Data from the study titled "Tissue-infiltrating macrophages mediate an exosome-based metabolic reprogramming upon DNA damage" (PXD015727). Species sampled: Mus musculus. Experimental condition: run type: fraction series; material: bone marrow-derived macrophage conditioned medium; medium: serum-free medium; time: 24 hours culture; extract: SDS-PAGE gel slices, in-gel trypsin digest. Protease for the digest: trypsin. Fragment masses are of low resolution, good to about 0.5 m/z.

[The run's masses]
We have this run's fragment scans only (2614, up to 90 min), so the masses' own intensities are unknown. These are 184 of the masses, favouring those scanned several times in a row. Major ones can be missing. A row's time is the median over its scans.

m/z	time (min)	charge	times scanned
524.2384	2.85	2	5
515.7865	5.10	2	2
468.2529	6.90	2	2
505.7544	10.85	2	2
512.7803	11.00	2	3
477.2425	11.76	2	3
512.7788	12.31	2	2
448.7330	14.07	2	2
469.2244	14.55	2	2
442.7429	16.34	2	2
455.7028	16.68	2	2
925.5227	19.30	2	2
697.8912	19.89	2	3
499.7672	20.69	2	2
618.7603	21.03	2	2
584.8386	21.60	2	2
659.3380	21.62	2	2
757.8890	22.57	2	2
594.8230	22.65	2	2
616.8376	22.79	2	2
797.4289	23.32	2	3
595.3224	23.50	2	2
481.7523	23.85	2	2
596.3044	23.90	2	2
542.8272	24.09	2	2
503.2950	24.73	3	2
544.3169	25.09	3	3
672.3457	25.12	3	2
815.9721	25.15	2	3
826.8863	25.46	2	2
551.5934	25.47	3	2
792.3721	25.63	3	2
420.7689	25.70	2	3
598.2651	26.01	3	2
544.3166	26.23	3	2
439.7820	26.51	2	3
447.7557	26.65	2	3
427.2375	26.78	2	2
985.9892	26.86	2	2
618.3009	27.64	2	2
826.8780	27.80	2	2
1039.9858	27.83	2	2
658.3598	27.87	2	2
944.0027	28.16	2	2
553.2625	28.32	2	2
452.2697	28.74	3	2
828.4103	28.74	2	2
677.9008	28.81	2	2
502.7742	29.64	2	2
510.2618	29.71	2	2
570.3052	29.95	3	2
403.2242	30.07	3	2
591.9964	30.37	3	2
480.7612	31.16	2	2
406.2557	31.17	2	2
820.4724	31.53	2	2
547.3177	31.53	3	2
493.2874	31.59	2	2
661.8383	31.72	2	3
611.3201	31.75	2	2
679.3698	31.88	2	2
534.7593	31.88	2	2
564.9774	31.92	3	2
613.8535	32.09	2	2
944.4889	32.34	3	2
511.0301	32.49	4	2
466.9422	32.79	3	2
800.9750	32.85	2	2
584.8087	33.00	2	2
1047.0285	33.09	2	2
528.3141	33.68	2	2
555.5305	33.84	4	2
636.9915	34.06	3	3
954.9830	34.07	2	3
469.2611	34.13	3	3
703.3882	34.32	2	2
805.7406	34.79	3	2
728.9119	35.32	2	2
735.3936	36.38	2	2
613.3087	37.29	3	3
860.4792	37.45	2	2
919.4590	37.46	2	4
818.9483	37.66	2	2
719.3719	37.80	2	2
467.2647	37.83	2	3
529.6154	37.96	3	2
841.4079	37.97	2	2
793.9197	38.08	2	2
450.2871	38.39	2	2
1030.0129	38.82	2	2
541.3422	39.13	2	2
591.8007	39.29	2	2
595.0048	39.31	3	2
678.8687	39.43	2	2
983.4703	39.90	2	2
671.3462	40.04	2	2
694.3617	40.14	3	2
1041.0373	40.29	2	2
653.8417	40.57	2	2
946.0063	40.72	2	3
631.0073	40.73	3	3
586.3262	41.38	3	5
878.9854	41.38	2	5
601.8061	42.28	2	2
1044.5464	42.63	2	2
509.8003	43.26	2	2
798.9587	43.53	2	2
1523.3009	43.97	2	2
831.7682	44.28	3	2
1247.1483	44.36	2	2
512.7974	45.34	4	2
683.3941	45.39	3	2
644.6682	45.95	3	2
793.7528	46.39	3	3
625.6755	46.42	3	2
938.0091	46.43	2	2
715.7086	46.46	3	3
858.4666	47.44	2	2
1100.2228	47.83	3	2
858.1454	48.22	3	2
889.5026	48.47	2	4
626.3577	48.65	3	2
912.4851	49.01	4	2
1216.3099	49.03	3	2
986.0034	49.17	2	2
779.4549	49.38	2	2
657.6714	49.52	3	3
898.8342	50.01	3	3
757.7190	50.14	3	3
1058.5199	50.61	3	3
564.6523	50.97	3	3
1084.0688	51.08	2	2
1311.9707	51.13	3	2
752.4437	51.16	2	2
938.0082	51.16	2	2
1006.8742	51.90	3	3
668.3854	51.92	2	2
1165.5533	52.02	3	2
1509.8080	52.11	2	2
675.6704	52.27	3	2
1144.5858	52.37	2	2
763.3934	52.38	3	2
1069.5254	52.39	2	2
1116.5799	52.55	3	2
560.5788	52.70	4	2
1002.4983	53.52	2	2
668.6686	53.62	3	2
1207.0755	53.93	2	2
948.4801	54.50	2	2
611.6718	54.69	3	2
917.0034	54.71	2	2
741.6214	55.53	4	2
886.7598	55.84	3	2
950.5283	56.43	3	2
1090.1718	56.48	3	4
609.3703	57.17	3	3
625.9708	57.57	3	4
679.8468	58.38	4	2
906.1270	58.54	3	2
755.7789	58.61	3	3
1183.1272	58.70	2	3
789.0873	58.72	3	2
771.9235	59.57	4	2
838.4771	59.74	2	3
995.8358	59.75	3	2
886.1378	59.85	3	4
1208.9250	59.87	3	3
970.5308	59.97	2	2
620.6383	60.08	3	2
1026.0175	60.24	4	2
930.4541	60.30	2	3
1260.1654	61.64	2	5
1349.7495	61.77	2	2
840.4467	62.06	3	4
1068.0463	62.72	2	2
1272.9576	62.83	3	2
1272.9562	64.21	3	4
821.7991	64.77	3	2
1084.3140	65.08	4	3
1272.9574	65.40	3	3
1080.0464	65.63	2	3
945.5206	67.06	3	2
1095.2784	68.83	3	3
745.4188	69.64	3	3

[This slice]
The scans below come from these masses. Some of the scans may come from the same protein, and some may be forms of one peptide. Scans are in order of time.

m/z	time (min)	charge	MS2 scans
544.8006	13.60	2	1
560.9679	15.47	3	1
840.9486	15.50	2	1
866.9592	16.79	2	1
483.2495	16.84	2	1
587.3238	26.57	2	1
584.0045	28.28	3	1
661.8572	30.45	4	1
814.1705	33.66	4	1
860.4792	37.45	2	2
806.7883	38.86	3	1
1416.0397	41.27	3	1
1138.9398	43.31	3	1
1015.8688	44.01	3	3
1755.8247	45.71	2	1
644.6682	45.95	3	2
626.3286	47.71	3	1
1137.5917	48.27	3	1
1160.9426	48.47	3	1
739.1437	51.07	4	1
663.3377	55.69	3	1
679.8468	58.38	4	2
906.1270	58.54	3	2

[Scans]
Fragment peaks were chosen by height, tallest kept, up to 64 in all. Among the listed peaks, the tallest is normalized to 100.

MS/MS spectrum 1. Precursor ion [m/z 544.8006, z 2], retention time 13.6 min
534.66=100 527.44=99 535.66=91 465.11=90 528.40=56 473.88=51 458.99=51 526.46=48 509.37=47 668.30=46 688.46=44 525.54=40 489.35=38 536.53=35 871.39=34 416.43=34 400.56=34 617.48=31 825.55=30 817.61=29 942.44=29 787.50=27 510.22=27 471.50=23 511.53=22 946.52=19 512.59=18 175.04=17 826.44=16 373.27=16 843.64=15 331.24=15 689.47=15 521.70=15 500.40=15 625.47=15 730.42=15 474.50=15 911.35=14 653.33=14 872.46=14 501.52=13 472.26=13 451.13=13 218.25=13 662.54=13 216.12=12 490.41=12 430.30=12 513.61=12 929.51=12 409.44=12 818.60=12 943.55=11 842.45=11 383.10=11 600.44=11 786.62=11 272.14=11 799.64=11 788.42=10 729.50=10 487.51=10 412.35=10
Marked peaks: 218.25 [y2], 331.24 [y3], 489.35 [y5], 617.48 [y6], 688.46 [y7], 817.61 [y8], 409.44 [y8^2+], 946.52 [y9], 473.88 [y9^2+], 509.37 [y10^2+], 272.14 [b3], 871.39 [b9], 942.44 [b10], 929.51 [y9-NH3], 383.10 [b4-H2O], 373.27 [a4], 600.44 [b6 or y6-NH3], 490.41 [y5 isotope], 689.47 [y7 isotope], 818.60 [y8 isotope], 872.46 [b9 isotope], 943.55 [b10 isotope]
Best match: AAEEAKSAIAK - 99%

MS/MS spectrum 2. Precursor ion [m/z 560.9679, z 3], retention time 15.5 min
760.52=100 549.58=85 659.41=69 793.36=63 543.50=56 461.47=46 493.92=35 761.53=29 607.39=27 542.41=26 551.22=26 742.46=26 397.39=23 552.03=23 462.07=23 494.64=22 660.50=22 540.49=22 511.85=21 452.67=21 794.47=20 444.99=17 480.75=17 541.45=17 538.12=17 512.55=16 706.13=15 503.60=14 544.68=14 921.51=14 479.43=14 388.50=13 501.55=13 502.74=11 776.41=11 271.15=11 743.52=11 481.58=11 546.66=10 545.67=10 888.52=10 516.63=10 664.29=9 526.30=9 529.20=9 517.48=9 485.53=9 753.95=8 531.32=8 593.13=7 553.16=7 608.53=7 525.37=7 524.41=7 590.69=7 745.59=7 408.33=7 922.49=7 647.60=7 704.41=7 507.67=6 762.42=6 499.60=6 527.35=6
Marked peaks: 501.55 [y4], 659.41 [y6], 760.52 [y7], 888.52 [y8], 444.99 [y8^2+], 538.12 [y10^2+], 706.13 [y13^2+], 271.15 [b2], 408.33 [b3], 479.43 [b4], 607.39 [b5], 664.29 [b6], 793.36 [b7], 397.39 [b7^2+], 921.51 [b8], 461.47 [b8^2+], 511.85 [b9^2+], 647.60 [b12^2+], 704.41 [b13^2+], 753.95 [b14^2+], 608.53 [b5 isotope], 660.50 [y6 isotope], 761.53 [y7 isotope], 794.47 [b7 isotope], 922.49 [b8 isotope]
Best match: NRHAQGEKTTGINVR - 99%

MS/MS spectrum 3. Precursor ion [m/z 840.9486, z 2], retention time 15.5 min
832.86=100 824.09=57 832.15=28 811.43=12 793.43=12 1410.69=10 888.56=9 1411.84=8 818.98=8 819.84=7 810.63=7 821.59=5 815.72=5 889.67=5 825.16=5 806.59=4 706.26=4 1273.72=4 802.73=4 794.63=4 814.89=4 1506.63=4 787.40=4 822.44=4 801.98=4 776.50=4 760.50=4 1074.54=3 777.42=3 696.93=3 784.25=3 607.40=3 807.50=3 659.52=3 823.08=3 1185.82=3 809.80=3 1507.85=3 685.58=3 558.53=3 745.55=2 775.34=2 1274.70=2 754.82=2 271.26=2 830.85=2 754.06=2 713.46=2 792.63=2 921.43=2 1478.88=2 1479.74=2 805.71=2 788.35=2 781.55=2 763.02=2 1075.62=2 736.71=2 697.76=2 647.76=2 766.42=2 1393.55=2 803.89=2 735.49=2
Same neutral mass as scan 2, in a different charge state and at about the same time. Recurring here: that scan's b2, b5, b7, b8, y6, y7 and y8.
Marked peaks: 659.52 [y6], 760.50 [y7], 888.56 [y8], 1074.54 [y10], 1273.72 [y12], 1410.69 [y13], 271.26 [b2], 607.40 [b5], 793.43 [b7], 921.43 [b8], 775.34 [b7-H2O], 776.50 [b7-NH3], 1478.88 [a14], 832.15 [precursor-H2O^2+], 832.86 [precursor-NH3^2+], 889.67 [y8 isotope], 1075.62 [y10 isotope], 1274.70 [y12 isotope], 1411.84 [y13 isotope]
Best match: NRHAQGEKTTGINVR - 99%

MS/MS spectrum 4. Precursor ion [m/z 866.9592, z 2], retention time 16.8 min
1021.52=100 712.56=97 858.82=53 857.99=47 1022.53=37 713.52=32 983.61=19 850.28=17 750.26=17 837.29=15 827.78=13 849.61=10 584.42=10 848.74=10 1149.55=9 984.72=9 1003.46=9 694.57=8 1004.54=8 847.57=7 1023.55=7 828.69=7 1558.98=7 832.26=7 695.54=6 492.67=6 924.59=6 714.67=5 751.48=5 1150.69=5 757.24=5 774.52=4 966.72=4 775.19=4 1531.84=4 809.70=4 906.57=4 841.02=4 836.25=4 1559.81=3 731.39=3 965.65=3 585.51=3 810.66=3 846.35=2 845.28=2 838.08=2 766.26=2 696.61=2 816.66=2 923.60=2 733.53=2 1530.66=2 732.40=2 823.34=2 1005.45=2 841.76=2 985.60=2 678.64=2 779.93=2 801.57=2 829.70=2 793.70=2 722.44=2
Marked peaks: 584.42 [y5], 712.56 [y6], 827.78 [y7], 983.61 [y8], 774.52 [y13^2+], 750.26 [b7], 906.57 [b8], 1021.52 [b9], 1149.55 [b10], 1558.98 [b14], 694.57 [y6-H2O], 965.65 [y8-H2O], 966.72 [y8-NH3], 1003.46 [b9-H2O], 857.99 [precursor-H2O^2+], 858.82 [precursor-NH3^2+], 585.51 [y5 isotope], 713.52 [y6 isotope], 828.69 [y7 isotope], 984.72 [y8 isotope], 1022.53 [b9 isotope], 1150.69 [b10 isotope], 1559.81 [b14 isotope]
Best match: GKSAYQDRDKPAQIR - 99%

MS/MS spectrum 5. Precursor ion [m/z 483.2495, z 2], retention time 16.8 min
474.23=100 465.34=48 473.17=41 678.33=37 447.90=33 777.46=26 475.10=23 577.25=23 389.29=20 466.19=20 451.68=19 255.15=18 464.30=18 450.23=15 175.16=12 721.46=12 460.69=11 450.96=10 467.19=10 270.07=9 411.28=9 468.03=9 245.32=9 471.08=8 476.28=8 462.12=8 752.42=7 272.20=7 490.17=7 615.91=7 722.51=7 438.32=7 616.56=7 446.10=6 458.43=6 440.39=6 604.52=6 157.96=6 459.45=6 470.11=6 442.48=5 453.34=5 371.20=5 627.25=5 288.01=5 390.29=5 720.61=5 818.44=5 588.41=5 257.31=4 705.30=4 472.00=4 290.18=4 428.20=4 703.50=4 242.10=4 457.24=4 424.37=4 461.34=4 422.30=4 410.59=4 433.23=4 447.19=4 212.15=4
Marked peaks: 175.16 [y1], 290.18 [y2], 389.29 [y3], 678.33 [y6], 777.46 [y7], 476.28 [b5], 272.20 [y2-H2O], 270.07 [b3-H2O], 577.25 [y5 or b6], 474.23 [precursor-H2O^2+], 390.29 [y3 isotope]
Best match: STVTSTVDR - 99%

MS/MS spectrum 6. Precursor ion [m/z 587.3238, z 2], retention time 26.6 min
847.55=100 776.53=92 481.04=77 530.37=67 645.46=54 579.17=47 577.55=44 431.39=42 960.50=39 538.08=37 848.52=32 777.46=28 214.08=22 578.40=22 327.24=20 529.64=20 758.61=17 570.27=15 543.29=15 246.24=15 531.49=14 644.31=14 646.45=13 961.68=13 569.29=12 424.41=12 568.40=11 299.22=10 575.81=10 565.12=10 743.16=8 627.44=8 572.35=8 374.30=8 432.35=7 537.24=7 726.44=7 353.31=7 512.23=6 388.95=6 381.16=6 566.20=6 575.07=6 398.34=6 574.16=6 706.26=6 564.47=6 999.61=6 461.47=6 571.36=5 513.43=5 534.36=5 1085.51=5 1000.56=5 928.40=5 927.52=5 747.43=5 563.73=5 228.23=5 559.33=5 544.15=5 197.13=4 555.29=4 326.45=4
Marked peaks: 246.24 [y2], 374.30 [y3], 431.39 [y4], 530.37 [y5], 645.46 [y6], 776.53 [y7], 388.95 [y7^2+], 847.55 [y8], 424.41 [y8^2+], 960.50 [y9], 481.04 [y9^2+], 538.08 [y10^2+], 214.08 [b2], 327.24 [b3], 398.34 [b4], 644.31 [b6], 999.61 [b10], 228.23 [y2-H2O], 197.13 [b2-NH3], 381.16 [b4-NH3], 512.23 [b5-NH3], 726.44 [b7-NH3], 299.22 [a3], 627.44 [y6-H2O or b6-NH3], 432.35 [y4 isotope], 531.49 [y5 isotope], 646.45 [y6 isotope], 777.46 [y7 isotope], 848.52 [y8 isotope], 961.68 [y9 isotope]
Best match: VNLAMDVGKAR - 99%

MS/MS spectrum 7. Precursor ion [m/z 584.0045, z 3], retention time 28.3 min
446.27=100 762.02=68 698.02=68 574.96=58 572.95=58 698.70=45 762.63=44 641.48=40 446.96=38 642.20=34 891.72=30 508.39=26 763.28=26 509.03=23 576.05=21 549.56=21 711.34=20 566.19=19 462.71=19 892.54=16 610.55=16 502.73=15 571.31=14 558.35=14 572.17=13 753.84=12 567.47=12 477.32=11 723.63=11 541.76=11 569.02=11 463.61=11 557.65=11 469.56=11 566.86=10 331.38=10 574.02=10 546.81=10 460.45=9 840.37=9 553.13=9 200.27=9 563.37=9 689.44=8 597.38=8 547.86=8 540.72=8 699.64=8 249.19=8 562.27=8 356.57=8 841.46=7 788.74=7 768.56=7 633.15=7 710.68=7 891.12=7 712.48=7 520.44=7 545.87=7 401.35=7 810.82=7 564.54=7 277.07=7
Marked peaks: 331.38 [y3], 460.45 [y4], 597.38 [y5], 711.34 [y6], 840.37 [y7], 477.32 [y8^2+], 541.76 [y9^2+], 641.48 [y11^2+], 698.02 [y12^2+], 762.02 [y13^2+], 520.44 [b9^2+], 710.68 [b12^2+], 788.74 [b14^2+], 446.96 [b8-H2O^2+], 712.48 [y6 isotope]
Best match: NIKIISKIENHEGVR - 99%

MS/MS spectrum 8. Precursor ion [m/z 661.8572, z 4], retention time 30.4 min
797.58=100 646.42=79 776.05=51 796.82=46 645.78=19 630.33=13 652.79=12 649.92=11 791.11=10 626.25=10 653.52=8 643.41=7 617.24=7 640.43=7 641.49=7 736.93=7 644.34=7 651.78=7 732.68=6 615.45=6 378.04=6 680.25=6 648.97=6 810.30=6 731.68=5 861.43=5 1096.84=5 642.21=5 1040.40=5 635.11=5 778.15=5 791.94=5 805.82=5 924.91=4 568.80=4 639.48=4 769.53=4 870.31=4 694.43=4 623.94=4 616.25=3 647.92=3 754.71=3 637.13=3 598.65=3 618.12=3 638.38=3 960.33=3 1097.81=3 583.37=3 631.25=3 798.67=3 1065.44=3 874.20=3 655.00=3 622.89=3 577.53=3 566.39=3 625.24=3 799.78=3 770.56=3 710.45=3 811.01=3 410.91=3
Marked peaks: 626.25 [y5], 796.82 [y20^3+], 566.39 [b6], 797.58 [b8], 798.67 [b8 isotope]
Best match: AGKPVIC(+57.02)ATQM(+15.99)LESM(+15.99)IKKPRPTR - 98%

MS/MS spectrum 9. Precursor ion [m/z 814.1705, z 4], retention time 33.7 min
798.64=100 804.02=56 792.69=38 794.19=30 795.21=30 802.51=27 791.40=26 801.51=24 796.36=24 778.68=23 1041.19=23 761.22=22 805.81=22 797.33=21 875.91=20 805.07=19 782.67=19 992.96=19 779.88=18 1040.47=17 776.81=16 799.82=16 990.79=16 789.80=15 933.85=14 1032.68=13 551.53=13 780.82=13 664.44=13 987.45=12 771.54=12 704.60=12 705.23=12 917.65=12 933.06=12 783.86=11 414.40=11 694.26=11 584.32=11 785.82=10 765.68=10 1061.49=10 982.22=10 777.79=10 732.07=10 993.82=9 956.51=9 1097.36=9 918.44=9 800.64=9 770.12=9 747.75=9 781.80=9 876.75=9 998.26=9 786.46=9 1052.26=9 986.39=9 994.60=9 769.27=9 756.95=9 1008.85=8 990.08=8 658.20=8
Marked peaks: 414.40 [y4], 664.44 [y6], 933.06 [y17^2+], 990.08 [y18^2+], 1040.47 [y19^2+], 1097.36 [y20^2+], 798.64 [y22^3+], 1061.49 [b10], 792.69 [y22-H2O^3+]
Best match: M(+15.99)IQDGKGDVTITNDGATILKQM(+15.99)QVLHPAAR - 99%

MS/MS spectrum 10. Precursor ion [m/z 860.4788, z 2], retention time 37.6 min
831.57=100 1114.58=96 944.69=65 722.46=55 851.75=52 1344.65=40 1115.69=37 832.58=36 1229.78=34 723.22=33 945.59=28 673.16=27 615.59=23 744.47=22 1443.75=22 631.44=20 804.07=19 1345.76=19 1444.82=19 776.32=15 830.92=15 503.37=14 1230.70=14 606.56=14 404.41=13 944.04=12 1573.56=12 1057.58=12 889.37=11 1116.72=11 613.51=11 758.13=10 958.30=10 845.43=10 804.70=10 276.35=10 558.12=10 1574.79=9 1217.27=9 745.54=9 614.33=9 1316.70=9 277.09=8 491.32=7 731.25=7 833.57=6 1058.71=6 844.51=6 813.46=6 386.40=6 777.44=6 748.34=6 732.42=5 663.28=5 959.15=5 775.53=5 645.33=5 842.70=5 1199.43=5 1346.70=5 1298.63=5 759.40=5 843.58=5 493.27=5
Marked peaks: 276.35 [y2], 404.41 [y3], 503.37 [y4], 631.44 [y5], 744.47 [y6], 831.57 [y7], 944.69 [y8], 1057.58 [y9], 1114.58 [y10], 558.12 [y10^2+], 1229.78 [y11], 615.59 [y11^2+], 1344.65 [y12], 673.16 [y12^2+], 1443.75 [y13], 722.46 [y13^2+], 804.07 [y14^2+], 277.09 [b2], 491.32 [b4], 663.28 [b6], 776.32 [b7], 889.37 [b8], 1316.70 [b12], 386.40 [y3-H2O], 613.51 [y5-H2O], 813.46 [y7-H2O], 645.33 [b6-H2O], 759.40 [b7-NH3], 1298.63 [b12-H2O], 748.34 [a7], 606.56 [b5 or y11-H2O^2+], 851.75 [precursor-H2O^2+], 745.54 [y6 isotope], 777.44 [b7 isotope], 832.58 [y7 isotope], 945.59 [y8 isotope], 1058.71 [y9 isotope], 1115.69 [y10 isotope], 1230.70 [y11 isotope], 1345.76 [y12 isotope]
Best match: IYVDDGLISLQVKEK - 99%

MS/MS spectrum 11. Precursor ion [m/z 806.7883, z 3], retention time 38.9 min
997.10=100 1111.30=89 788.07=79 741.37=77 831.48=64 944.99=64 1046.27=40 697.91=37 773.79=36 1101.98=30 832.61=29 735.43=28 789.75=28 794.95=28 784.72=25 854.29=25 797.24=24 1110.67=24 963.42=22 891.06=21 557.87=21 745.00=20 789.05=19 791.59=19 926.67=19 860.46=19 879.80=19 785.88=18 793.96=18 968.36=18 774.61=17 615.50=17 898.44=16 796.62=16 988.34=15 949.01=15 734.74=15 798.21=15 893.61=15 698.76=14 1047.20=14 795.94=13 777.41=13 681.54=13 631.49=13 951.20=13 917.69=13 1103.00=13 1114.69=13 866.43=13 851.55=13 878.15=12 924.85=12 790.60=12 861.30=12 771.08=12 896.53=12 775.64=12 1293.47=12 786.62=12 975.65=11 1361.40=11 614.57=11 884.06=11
Relative to scan 10, the neutral mass is about 698.40 Da heavier. The peaks in common include that scan's y5, y7, y10 and y11^2+. Shifted by that mass: that scan's b2 to 975.65 (b9 here).
Marked peaks: 631.49 [y5], 831.48 [y7], 1114.69 [y10], 615.50 [y11^2+], 860.46 [y15^2+], 924.85 [y16^2+], 968.36 [y17^2+], 1046.27 [y19^2+], 697.91 [y19^3+], 1110.67 [y20^2+], 773.79 [y21^3+], 975.65 [b9], 681.54 [b13^2+ or b7-H2O], 832.61 [y7 isotope]
Best match: VVEVGSKIYVDDGLISLQVKEK - 99%

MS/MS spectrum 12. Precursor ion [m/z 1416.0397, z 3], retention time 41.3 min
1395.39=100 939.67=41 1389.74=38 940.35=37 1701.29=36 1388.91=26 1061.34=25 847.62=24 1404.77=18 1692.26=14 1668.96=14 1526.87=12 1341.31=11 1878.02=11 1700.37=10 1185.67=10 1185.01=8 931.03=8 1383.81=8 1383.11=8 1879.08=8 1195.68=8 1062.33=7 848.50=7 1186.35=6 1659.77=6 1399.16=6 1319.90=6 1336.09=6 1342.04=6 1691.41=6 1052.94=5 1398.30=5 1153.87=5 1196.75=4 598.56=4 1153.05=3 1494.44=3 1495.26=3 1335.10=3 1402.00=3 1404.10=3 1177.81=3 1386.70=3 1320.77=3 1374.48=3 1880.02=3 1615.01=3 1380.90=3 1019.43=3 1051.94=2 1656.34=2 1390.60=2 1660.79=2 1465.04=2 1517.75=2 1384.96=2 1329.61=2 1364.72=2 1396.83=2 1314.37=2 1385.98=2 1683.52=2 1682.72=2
Marked peaks: 847.62 [y7], 1019.43 [y9], 1319.90 [y12], 1185.01 [y22^2+], 1341.31 [y38^3+], 1195.68 [b11], 598.56 [b11^2+], 1878.02 [b18], 939.67 [b18^2+], 1061.34 [b21^2+], 1700.37 [b33^2+], 1691.41 [b33-H2O^2+], 848.50 [y7 isotope], 1196.75 [b11 isotope], 1320.77 [y12 isotope], 1879.08 [b18 isotope]
Best match: KPRPTRAEGSDVANAVLDGADC(+57.02)IM(+15.99)LSGETAKGDYPLEAVR - 60%

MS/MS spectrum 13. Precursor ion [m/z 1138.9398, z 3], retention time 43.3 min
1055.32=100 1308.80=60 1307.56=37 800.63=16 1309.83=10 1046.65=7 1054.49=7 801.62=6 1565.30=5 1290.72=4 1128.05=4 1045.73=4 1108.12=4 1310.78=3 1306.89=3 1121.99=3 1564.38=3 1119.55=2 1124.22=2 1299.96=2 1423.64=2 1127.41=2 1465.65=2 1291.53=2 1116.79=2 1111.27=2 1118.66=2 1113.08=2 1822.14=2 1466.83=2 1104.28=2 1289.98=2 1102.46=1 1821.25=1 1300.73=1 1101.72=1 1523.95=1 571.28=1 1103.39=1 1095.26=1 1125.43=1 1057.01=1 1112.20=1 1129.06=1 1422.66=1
Marked peaks: 1465.65 [y14], 1054.49 [y19^2+], 1423.64 [y26^2+], 1307.56 [b12], 1564.38 [b29^2+], 1045.73 [y19-H2O^2+], 1290.72 [b12-NH3], 800.63 [y7 or b7], 1291.53 [b12-NH3 isotope], 1466.83 [y14 isotope]
Best match: NVREATESFASDPILYRPVAVALDTKGPEIR - 60%

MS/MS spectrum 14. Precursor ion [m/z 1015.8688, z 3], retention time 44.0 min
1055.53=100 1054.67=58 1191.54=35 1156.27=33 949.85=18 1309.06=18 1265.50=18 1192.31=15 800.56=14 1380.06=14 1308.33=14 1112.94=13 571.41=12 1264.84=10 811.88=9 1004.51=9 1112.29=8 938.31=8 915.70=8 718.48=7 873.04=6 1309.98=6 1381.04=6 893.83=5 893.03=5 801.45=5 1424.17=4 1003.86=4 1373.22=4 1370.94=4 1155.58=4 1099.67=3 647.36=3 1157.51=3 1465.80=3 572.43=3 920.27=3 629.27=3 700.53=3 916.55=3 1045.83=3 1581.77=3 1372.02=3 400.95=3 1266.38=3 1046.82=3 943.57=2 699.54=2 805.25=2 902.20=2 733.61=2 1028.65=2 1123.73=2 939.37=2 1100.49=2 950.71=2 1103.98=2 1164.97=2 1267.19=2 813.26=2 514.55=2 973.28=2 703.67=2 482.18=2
Marked peaks: 514.55 [y4], 571.41 [y5], 699.54 [y6], 800.56 [y7], 400.95 [y7^2+], 1028.65 [y9], 1099.67 [y10], 1465.80 [y14], 733.61 [y14^2+], 811.88 [y15^2+], 893.03 [y16^2+], 949.85 [y17^2+], 1054.67 [y19^2+], 1112.29 [y20^2+], 1191.54 [y22^2+], 1264.84 [y23^2+], 1308.33 [y24^2+], 938.31 [b9], 1123.73 [b21^2+], 1380.06 [b26^2+], 647.36 [b6-H2O], 572.43 [y5 isotope], 801.45 [y7 isotope], 939.37 [b9 isotope], 1100.49 [y10 isotope]
Best match: EATESFASDPILYRPVAVALDTKGPEIR - 99%

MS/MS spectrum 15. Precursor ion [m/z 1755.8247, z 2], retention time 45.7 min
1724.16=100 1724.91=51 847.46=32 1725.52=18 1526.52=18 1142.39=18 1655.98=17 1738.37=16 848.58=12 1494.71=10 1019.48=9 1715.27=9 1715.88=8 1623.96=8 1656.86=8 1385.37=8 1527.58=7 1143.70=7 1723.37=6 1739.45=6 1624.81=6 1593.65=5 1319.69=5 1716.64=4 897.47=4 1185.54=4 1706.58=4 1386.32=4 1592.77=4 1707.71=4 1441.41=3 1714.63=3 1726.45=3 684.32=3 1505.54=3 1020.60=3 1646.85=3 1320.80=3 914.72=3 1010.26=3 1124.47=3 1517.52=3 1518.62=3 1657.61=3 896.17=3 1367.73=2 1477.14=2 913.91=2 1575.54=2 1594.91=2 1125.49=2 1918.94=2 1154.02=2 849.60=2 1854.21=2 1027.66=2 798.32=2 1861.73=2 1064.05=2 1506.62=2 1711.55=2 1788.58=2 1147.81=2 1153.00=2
Marked peaks: 684.32 [y6], 847.46 [y7], 1019.48 [y9], 1319.69 [y12], 1592.77 [y15], 1526.52 [y29^2+], 1655.98 [y32^2+], 1142.39 [b12], 1918.94 [b19], 798.32 [b9-NH3], 897.47 [b10-NH3], 1124.47 [b12-H2O], 848.58 [y7 isotope], 1020.60 [y9 isotope], 1320.80 [y12 isotope]
Best match: AEGSDVANAVLDGADC(+57.02)IM(+15.99)LSGETAKGDYPLEAVR - 90%

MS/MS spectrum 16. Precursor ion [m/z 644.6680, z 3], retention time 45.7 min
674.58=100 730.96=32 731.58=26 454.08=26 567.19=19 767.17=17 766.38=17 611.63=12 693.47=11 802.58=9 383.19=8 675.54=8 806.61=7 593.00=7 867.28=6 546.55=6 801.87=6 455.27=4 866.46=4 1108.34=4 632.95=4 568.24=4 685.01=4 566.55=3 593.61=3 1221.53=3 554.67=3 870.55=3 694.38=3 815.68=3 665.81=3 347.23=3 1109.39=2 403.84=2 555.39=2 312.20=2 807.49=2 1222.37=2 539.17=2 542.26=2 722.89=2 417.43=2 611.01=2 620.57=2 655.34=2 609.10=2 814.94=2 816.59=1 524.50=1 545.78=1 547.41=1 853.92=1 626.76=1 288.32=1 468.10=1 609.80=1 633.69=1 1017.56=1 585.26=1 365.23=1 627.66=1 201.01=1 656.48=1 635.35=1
Marked peaks: 546.55 [y4], 693.47 [y5], 347.23 [y5^2+], 806.61 [y6], 403.84 [y6^2+], 593.00 [y9^2+], 674.58 [y10^2+], 730.96 [y11^2+], 766.38 [y12^2+], 866.46 [y14^2+], 312.20 [b3-H2O], 383.19 [b4-H2O], 611.63 [b11-H2O^2+], 685.01 [b12-H2O^2+], 870.55 [b15-H2O^2+], 547.41 [y4 isotope], 694.38 [y5 isotope], 807.49 [y6 isotope]
Best match: EAEAAIYHLQLFEELR - 99%

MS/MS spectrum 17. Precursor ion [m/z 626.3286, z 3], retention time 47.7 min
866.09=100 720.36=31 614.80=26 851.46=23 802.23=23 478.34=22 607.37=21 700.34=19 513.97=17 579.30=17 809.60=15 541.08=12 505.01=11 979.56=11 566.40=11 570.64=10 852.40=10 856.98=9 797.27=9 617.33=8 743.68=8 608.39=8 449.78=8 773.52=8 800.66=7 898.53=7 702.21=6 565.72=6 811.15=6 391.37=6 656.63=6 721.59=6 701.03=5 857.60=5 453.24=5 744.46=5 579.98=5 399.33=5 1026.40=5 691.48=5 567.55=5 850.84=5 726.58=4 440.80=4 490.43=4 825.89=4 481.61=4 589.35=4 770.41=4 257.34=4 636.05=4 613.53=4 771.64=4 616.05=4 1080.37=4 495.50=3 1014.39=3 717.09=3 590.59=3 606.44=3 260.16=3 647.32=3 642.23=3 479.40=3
Marked peaks: 260.16 [y2], 391.37 [y3], 478.34 [y4], 607.37 [y5], 720.36 [y6], 851.46 [y7], 979.56 [y8], 490.43 [y8^2+], 541.08 [y9^2+], 811.15 [y14^2+], 257.34 [b3], 453.24 [b5], 566.40 [b6], 399.33 [b8^2+], 898.53 [b9], 449.78 [b9^2+], 513.97 [b10^2+], 579.30 [b11^2+], 636.05 [b12^2+], 700.34 [b13^2+], 809.60 [b15^2+], 866.09 [b16^2+], 589.35 [y5-H2O], 505.01 [b10-H2O^2+], 856.98 [b16-H2O^2+], 479.40 [y4 isotope], 567.55 [b6 isotope], 608.39 [y5 isotope], 852.40 [y7 isotope]
Best match: AGKPVIC(+57.02)ATQMLESMIK - 99%

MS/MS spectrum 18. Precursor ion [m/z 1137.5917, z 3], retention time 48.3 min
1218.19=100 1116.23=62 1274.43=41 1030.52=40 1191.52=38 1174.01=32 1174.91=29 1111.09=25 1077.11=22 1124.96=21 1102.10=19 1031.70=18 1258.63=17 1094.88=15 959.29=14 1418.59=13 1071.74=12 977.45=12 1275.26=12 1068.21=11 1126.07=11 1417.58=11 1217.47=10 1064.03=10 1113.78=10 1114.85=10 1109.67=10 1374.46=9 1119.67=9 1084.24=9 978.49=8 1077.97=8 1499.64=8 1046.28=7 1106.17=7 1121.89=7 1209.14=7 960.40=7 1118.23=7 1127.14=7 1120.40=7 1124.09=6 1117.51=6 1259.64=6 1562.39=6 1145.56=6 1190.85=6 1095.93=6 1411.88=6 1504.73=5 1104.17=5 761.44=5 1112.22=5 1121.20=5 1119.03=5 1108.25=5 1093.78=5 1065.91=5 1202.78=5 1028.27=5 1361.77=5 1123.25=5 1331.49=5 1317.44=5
Marked peaks: 761.44 [y7], 1030.52 [y10], 1145.56 [y11], 1258.63 [y12], 959.29 [y18^2+], 1174.01 [y22^2+], 1217.47 [y23^2+], 1274.43 [y24^2+], 1374.46 [y26^2+], 1417.58 [y27^2+], 1071.74 [y30^3+], 977.45 [b9], 1077.11 [b20^2+], 1191.52 [b22^2+], 1411.88 [b27^2+], 1504.73 [b29^2+], 1562.39 [b30^2+], 1068.21 [b20-H2O^2+], 978.49 [b9 isotope], 1031.70 [y10 isotope], 1259.64 [y12 isotope]
Best match: VVSQYSSLLSPM(+15.99)SVNAVM(+15.99)KVIDPATATSVDLR - 99%

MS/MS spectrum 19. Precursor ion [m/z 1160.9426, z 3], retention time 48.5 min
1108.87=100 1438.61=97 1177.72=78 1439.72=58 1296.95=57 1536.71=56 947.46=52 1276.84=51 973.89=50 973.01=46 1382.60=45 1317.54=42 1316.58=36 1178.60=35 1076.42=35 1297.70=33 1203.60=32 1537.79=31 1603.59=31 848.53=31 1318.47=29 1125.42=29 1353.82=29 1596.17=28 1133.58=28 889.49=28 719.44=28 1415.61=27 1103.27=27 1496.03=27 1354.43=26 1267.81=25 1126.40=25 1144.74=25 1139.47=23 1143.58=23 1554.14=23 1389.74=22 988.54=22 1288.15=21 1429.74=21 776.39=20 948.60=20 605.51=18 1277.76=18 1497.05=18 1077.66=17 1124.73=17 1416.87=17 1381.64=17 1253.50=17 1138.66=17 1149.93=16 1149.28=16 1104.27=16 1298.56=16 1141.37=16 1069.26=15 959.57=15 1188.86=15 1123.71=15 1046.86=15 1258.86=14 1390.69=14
Against scan 10, the neutral mass is about 1760.86 Da heavier. Recurring here: scan 10's b7, b8 and b12.
Marked peaks: 719.44 [y8], 848.53 [y9], 947.46 [y10], 1076.42 [y11], 1177.72 [y12], 1276.84 [y13], 1389.74 [y14], 1536.71 [y15], 1253.50 [y24^2+], 1296.95 [y25^2+], 776.39 [b7], 889.49 [b8], 1316.58 [b12], 973.01 [b18^2+], 1046.86 [b19^2+], 1103.27 [b20^2+], 1203.60 [b22^2+], 1267.81 [b23^2+], 1317.54 [b24^2+], 1381.64 [b25^2+], 1596.17 [b30^2+], 1143.58 [b21-H2O^2+], 1438.61 [y28^2+ or b26^2+], 1496.03 [y29^2+ or b28^2+], 948.60 [y10 isotope], 1178.60 [y12 isotope], 1277.76 [y13 isotope], 1390.69 [y14 isotope], 1537.79 [y15 isotope]
Best match: IYVDDGLISLQVKEKGADFLVTEVENGGSLGSK - 90%

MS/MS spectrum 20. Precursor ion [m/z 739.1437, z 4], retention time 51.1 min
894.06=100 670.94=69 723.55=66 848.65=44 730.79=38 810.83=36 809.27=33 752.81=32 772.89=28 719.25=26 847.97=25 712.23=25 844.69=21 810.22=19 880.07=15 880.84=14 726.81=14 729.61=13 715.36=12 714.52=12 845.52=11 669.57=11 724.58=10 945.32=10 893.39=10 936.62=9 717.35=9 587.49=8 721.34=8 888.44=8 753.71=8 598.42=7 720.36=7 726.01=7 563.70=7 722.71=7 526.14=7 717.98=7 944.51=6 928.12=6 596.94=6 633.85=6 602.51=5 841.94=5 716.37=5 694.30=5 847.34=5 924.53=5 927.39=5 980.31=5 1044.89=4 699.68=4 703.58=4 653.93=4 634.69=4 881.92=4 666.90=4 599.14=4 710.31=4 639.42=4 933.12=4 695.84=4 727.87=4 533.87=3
Marked peaks: 670.94 [y10^2+], 809.27 [y12^2+], 844.69 [y13^2+], 880.07 [y14^2+], 847.97 [y21^3+], 526.14 [b4], 639.42 [b5], 710.31 [b6], 669.57 [b12^2+]
Best match: M(+15.99)QHLIAREAEAAIYHLQLFEELRR - 99%

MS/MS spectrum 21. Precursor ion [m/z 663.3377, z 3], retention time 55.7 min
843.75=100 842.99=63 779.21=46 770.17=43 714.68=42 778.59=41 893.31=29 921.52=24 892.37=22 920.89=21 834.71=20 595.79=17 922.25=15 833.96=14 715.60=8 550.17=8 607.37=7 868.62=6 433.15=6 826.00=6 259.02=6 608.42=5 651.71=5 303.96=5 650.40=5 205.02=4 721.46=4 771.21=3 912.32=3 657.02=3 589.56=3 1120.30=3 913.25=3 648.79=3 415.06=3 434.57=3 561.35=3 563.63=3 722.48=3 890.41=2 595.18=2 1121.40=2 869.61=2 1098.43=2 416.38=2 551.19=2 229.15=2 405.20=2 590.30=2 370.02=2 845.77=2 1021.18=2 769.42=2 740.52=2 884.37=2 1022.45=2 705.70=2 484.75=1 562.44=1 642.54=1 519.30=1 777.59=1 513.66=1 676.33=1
Marked peaks: 416.38 [y3], 650.40 [y5], 721.46 [y6], 868.62 [y7], 607.37 [y10^2+], 657.02 [y11^2+], 714.68 [y12^2+], 778.59 [y13^2+], 842.99 [y14^2+], 892.37 [y15^2+], 595.79 [y15^3+], 920.89 [y16^2+], 205.02 [b2], 303.96 [b3], 433.15 [b4], 561.35 [b5], 890.41 [b8], 1120.30 [b10], 843.75 [b15^2+], 833.96 [y14-H2O^2+], 834.71 [b15-H2O^2+ or y14-NH3^2+], 869.61 [y7 isotope], 1121.40 [b10 isotope]
Best match: FGVEQDVDMVFASFIRK - 99%

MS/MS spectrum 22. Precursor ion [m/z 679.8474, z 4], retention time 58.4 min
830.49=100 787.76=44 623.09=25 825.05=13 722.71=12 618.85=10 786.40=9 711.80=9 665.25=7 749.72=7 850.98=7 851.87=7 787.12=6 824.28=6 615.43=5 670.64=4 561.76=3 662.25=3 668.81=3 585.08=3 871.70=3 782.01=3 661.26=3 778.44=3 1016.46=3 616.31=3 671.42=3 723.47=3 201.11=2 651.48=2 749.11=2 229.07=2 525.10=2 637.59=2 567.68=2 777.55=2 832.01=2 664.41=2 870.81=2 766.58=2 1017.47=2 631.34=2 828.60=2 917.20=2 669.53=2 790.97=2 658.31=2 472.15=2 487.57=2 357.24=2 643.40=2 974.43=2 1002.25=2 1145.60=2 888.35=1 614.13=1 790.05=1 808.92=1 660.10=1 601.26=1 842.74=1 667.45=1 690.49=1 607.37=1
Marked peaks: 615.43 [y10^2+], 722.71 [y12^2+], 786.40 [y13^2+], 850.98 [y14^2+], 668.81 [y17^3+], 711.80 [y18^3+], 749.11 [y19^3+], 787.76 [y20^3+], 830.49 [y21^3+], 229.07 [b2], 1016.46 [b9], 201.11 [a2], 1017.47 [b9 isotope]
Best match: DIQDLKFGVEQDVDM(+15.99)VFASFIRK - 99%

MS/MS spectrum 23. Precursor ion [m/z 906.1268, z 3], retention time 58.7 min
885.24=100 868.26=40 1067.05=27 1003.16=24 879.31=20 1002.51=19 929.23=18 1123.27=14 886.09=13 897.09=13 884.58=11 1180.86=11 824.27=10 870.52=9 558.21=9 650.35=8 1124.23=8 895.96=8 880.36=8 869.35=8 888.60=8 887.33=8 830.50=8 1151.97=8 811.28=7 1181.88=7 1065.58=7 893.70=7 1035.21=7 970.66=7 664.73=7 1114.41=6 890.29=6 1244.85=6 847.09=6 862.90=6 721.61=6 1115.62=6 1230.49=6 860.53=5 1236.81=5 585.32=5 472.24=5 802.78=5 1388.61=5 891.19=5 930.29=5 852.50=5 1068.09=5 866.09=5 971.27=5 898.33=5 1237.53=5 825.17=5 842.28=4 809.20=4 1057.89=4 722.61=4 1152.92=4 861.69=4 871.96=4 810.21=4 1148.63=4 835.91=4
Marked peaks: 650.35 [y5], 721.61 [y6], 558.21 [y9^2+], 929.23 [y16^2+], 1002.51 [y17^2+], 1123.27 [y19^2+], 1180.86 [y20^2+], 1244.85 [y21^2+], 472.24 [b4], 585.32 [b5], 860.53 [b7], 1388.61 [b12], 868.26 [y7 or y22^3+], 861.69 [b7 isotope]
Best match: DIQDLKFGVEQDVDM(+15.99)VFASFIRK - 99%

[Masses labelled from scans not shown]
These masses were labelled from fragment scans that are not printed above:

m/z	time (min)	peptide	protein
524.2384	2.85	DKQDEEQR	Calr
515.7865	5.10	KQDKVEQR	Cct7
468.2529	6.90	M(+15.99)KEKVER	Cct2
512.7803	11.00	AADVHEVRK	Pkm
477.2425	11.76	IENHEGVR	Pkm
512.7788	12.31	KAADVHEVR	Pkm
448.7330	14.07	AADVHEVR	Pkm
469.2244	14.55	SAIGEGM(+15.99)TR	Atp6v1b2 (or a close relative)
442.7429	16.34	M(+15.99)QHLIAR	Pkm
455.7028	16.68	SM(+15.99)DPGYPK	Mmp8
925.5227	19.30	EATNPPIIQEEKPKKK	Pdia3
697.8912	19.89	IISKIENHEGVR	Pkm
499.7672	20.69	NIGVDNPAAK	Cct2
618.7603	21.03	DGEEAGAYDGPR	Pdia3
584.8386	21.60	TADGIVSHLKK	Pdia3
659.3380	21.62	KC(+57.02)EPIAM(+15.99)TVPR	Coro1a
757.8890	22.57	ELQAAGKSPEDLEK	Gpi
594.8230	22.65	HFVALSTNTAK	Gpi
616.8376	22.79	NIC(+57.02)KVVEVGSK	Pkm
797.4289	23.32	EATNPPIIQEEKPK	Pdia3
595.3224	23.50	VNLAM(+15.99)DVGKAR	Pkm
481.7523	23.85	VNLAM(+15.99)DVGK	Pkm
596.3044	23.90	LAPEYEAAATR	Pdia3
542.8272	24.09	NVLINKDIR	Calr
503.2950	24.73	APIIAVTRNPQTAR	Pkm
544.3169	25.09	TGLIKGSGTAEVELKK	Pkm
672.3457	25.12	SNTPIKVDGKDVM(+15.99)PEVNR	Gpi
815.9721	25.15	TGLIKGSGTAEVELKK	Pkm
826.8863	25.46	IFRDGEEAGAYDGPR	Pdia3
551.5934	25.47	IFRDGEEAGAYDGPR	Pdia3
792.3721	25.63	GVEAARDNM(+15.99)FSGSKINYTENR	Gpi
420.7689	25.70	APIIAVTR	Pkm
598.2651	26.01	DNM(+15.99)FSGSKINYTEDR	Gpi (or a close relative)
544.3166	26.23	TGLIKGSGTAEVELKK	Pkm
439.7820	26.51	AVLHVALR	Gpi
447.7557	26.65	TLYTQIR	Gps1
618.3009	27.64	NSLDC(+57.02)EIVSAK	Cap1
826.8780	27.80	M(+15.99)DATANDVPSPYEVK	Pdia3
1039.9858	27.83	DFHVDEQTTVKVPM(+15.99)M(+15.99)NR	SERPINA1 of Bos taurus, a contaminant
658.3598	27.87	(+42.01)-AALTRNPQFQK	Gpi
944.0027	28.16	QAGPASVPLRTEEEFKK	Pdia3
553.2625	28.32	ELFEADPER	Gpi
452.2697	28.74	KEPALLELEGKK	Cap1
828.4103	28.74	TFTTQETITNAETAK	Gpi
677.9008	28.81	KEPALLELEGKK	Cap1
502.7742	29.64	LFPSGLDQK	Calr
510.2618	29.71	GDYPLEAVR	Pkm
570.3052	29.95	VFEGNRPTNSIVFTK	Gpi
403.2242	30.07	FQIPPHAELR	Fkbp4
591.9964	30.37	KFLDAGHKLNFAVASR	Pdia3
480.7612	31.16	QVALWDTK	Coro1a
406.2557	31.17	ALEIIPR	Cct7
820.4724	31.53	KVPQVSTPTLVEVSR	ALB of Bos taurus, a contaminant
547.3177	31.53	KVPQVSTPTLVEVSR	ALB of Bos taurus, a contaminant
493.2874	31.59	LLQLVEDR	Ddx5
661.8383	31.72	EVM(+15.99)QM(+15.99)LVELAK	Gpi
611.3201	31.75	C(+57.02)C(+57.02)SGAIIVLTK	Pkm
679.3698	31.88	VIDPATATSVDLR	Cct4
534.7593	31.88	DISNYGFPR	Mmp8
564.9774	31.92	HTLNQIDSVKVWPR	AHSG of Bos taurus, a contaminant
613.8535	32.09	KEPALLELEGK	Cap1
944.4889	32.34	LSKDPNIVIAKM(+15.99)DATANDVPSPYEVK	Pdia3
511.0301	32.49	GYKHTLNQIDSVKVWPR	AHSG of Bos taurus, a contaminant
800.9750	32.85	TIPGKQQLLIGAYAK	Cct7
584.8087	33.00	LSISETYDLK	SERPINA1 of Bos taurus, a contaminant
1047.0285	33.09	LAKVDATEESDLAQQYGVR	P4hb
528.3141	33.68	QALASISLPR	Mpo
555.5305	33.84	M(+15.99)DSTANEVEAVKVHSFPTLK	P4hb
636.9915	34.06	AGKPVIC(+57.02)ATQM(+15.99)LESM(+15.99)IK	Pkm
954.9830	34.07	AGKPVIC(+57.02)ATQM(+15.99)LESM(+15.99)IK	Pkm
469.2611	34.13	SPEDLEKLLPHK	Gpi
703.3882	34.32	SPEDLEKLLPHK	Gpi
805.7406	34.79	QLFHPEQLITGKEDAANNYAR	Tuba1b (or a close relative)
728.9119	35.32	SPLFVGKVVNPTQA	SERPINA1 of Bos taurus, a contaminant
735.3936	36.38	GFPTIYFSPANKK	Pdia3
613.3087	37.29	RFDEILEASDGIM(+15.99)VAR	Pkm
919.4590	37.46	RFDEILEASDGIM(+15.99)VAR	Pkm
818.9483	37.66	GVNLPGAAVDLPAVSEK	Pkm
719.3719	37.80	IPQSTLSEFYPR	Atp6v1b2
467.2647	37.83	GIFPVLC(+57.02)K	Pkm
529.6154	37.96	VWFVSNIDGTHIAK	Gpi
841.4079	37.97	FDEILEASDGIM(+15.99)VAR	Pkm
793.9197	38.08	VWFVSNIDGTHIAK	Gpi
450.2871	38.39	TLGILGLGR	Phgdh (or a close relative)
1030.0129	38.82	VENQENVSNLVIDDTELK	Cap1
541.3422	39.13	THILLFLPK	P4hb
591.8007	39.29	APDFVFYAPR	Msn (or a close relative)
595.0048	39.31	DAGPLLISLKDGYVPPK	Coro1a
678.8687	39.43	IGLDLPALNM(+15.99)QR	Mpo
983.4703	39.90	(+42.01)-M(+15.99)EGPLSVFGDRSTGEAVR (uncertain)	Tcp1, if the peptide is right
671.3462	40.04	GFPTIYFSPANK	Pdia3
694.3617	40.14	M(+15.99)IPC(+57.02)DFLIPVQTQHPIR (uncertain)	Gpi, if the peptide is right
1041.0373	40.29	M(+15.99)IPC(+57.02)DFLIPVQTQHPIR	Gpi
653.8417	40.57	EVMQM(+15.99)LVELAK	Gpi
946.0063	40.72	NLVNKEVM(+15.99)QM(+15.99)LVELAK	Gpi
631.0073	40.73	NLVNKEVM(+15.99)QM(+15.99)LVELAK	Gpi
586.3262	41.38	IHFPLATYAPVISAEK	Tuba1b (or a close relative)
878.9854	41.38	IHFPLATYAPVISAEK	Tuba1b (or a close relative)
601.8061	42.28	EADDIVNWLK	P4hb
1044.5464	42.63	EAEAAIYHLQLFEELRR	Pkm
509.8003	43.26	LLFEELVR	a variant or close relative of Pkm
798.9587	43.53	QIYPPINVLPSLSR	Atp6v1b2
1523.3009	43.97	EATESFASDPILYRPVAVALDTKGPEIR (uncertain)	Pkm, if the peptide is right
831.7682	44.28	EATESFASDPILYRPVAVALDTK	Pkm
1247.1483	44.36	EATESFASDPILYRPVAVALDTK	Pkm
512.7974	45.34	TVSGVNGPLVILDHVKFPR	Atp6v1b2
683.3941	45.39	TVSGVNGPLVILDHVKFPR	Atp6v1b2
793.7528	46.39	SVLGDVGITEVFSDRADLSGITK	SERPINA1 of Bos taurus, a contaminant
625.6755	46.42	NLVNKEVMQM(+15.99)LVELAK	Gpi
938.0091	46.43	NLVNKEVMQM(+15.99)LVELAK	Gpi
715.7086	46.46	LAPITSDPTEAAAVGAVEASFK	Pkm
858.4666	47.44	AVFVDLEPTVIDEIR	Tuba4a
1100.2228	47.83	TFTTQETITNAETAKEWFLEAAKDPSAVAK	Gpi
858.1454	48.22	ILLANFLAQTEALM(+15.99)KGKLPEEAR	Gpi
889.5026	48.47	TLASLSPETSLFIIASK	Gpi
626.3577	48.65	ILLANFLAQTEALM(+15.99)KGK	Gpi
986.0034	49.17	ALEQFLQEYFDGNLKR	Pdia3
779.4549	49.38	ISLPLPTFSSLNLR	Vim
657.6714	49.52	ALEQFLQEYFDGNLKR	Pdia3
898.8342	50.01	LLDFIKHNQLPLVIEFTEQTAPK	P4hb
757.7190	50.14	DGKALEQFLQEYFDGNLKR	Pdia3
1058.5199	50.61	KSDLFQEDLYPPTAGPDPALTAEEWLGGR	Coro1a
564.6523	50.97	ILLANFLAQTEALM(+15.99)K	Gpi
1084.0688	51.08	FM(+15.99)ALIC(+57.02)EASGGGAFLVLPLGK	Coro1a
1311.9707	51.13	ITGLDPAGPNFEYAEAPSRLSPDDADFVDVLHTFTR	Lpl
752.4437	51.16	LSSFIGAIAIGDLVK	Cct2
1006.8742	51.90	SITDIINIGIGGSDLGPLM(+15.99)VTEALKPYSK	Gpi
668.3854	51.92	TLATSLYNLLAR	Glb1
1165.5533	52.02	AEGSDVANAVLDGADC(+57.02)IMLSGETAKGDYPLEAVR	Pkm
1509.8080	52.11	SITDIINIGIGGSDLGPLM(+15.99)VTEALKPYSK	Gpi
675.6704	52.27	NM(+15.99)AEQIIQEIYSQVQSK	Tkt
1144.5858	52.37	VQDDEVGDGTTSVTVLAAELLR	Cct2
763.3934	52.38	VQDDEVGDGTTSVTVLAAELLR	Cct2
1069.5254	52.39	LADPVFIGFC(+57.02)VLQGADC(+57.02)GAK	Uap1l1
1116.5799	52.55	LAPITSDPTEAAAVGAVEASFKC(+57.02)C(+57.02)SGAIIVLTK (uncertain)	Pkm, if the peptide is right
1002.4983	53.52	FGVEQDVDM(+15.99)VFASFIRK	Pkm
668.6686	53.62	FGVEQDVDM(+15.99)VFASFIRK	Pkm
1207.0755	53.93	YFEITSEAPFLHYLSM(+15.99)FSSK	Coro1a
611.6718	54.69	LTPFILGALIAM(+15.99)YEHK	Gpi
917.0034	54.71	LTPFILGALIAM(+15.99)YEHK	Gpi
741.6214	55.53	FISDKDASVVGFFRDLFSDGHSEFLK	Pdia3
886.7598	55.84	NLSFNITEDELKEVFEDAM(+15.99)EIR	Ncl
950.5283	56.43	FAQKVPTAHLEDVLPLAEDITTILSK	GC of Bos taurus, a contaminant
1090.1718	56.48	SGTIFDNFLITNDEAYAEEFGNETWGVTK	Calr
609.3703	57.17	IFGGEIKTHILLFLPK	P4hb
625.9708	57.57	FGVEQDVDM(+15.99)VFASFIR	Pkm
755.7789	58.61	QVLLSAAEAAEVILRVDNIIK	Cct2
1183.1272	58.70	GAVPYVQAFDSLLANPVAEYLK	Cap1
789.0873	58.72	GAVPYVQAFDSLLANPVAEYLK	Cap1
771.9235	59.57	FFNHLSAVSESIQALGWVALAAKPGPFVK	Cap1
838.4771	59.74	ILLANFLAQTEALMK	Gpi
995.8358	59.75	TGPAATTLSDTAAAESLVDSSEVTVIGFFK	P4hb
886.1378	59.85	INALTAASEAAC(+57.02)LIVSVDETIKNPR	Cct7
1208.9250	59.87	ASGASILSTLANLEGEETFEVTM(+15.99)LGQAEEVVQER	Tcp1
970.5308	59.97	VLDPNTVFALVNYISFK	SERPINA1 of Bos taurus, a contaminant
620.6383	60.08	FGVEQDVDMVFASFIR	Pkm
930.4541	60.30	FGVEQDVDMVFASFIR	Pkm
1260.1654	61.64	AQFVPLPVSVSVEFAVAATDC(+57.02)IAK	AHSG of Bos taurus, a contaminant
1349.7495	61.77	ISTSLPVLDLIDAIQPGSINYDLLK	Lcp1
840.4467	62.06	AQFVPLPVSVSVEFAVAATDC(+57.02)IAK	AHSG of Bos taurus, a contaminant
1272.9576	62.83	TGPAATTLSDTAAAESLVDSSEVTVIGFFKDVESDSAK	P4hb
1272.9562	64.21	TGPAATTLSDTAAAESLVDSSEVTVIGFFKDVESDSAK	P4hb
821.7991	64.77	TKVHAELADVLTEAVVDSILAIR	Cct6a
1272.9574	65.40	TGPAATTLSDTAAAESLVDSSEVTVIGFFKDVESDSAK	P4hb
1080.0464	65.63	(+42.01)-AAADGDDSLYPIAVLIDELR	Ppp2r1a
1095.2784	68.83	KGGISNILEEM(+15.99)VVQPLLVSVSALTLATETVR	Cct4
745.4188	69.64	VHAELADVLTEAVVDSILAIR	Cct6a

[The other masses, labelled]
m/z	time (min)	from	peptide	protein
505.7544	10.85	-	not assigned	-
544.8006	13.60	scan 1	AAEEAKSAIAK	Rdx
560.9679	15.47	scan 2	NRHAQGEKTTGINVR	Cct4
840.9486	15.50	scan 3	NRHAQGEKTTGINVR	Cct4
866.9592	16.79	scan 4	GKSAYQDRDKPAQIR	Cct4
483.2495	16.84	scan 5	STVTSTVDR	Mmp13
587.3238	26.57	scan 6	VNLAMDVGKAR	Pkm
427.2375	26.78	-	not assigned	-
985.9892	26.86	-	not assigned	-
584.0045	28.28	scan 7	NIKIISKIENHEGVR	Pkm
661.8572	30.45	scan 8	AGKPVIC(+57.02)ATQM(+15.99)LESM(+15.99)IKKPRPTR	Pkm
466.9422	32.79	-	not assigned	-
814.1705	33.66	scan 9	M(+15.99)IQDGKGDVTITNDGATILKQM(+15.99)QVLHPAAR	Cct4
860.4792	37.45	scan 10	IYVDDGLISLQVKEK	Pkm
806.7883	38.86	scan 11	VVEVGSKIYVDDGLISLQVKEK	Pkm
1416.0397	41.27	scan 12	KPRPTRAEGSDVANAVLDGADC(+57.02)IM(+15.99)LSGETAKGDYPLEAVR (uncertain)	Pkm, if the peptide is right
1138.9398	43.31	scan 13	NVREATESFASDPILYRPVAVALDTKGPEIR (uncertain)	Pkm, if the peptide is right
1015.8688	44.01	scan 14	EATESFASDPILYRPVAVALDTKGPEIR	Pkm
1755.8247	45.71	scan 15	AEGSDVANAVLDGADC(+57.02)IM(+15.99)LSGETAKGDYPLEAVR	Pkm
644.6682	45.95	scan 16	EAEAAIYHLQLFEELR	Pkm
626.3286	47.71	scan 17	AGKPVIC(+57.02)ATQMLESMIK	Pkm
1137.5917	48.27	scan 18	VVSQYSSLLSPM(+15.99)SVNAVM(+15.99)KVIDPATATSVDLR	Cct4
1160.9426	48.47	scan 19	IYVDDGLISLQVKEKGADFLVTEVENGGSLGSK	Pkm
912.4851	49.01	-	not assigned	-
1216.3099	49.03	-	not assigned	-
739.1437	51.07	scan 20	M(+15.99)QHLIAREAEAAIYHLQLFEELRR	Pkm
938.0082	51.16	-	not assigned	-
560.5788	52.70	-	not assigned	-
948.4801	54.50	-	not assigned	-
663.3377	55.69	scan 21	FGVEQDVDMVFASFIRK	Pkm
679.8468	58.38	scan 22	DIQDLKFGVEQDVDM(+15.99)VFASFIRK	Pkm
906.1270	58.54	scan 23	DIQDLKFGVEQDVDM(+15.99)VFASFIRK	Pkm
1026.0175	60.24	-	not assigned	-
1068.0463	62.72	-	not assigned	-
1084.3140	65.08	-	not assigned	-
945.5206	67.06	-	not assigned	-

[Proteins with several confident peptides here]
- Scans 2, 3, 4, 9 and 18: 4 peptides of T-complex protein 1 subunit delta (Cct4, P80315). These scans cover residues 20-34, 60-89, 175-206 and 482-496 of its 539 residues.
- Scans 6, 7, 8, 10, 11, 14, 15, 16, 17, 19, 20, 21, 22 and 23: 13 peptides of Pyruvate kinase PKM (Pkm, P52480). These scans cover residues 93-120, 167-206, 225-247, 264-278, 320-400 and 490-500 of its 531 residues. Scans 12 and 13 may belong here too.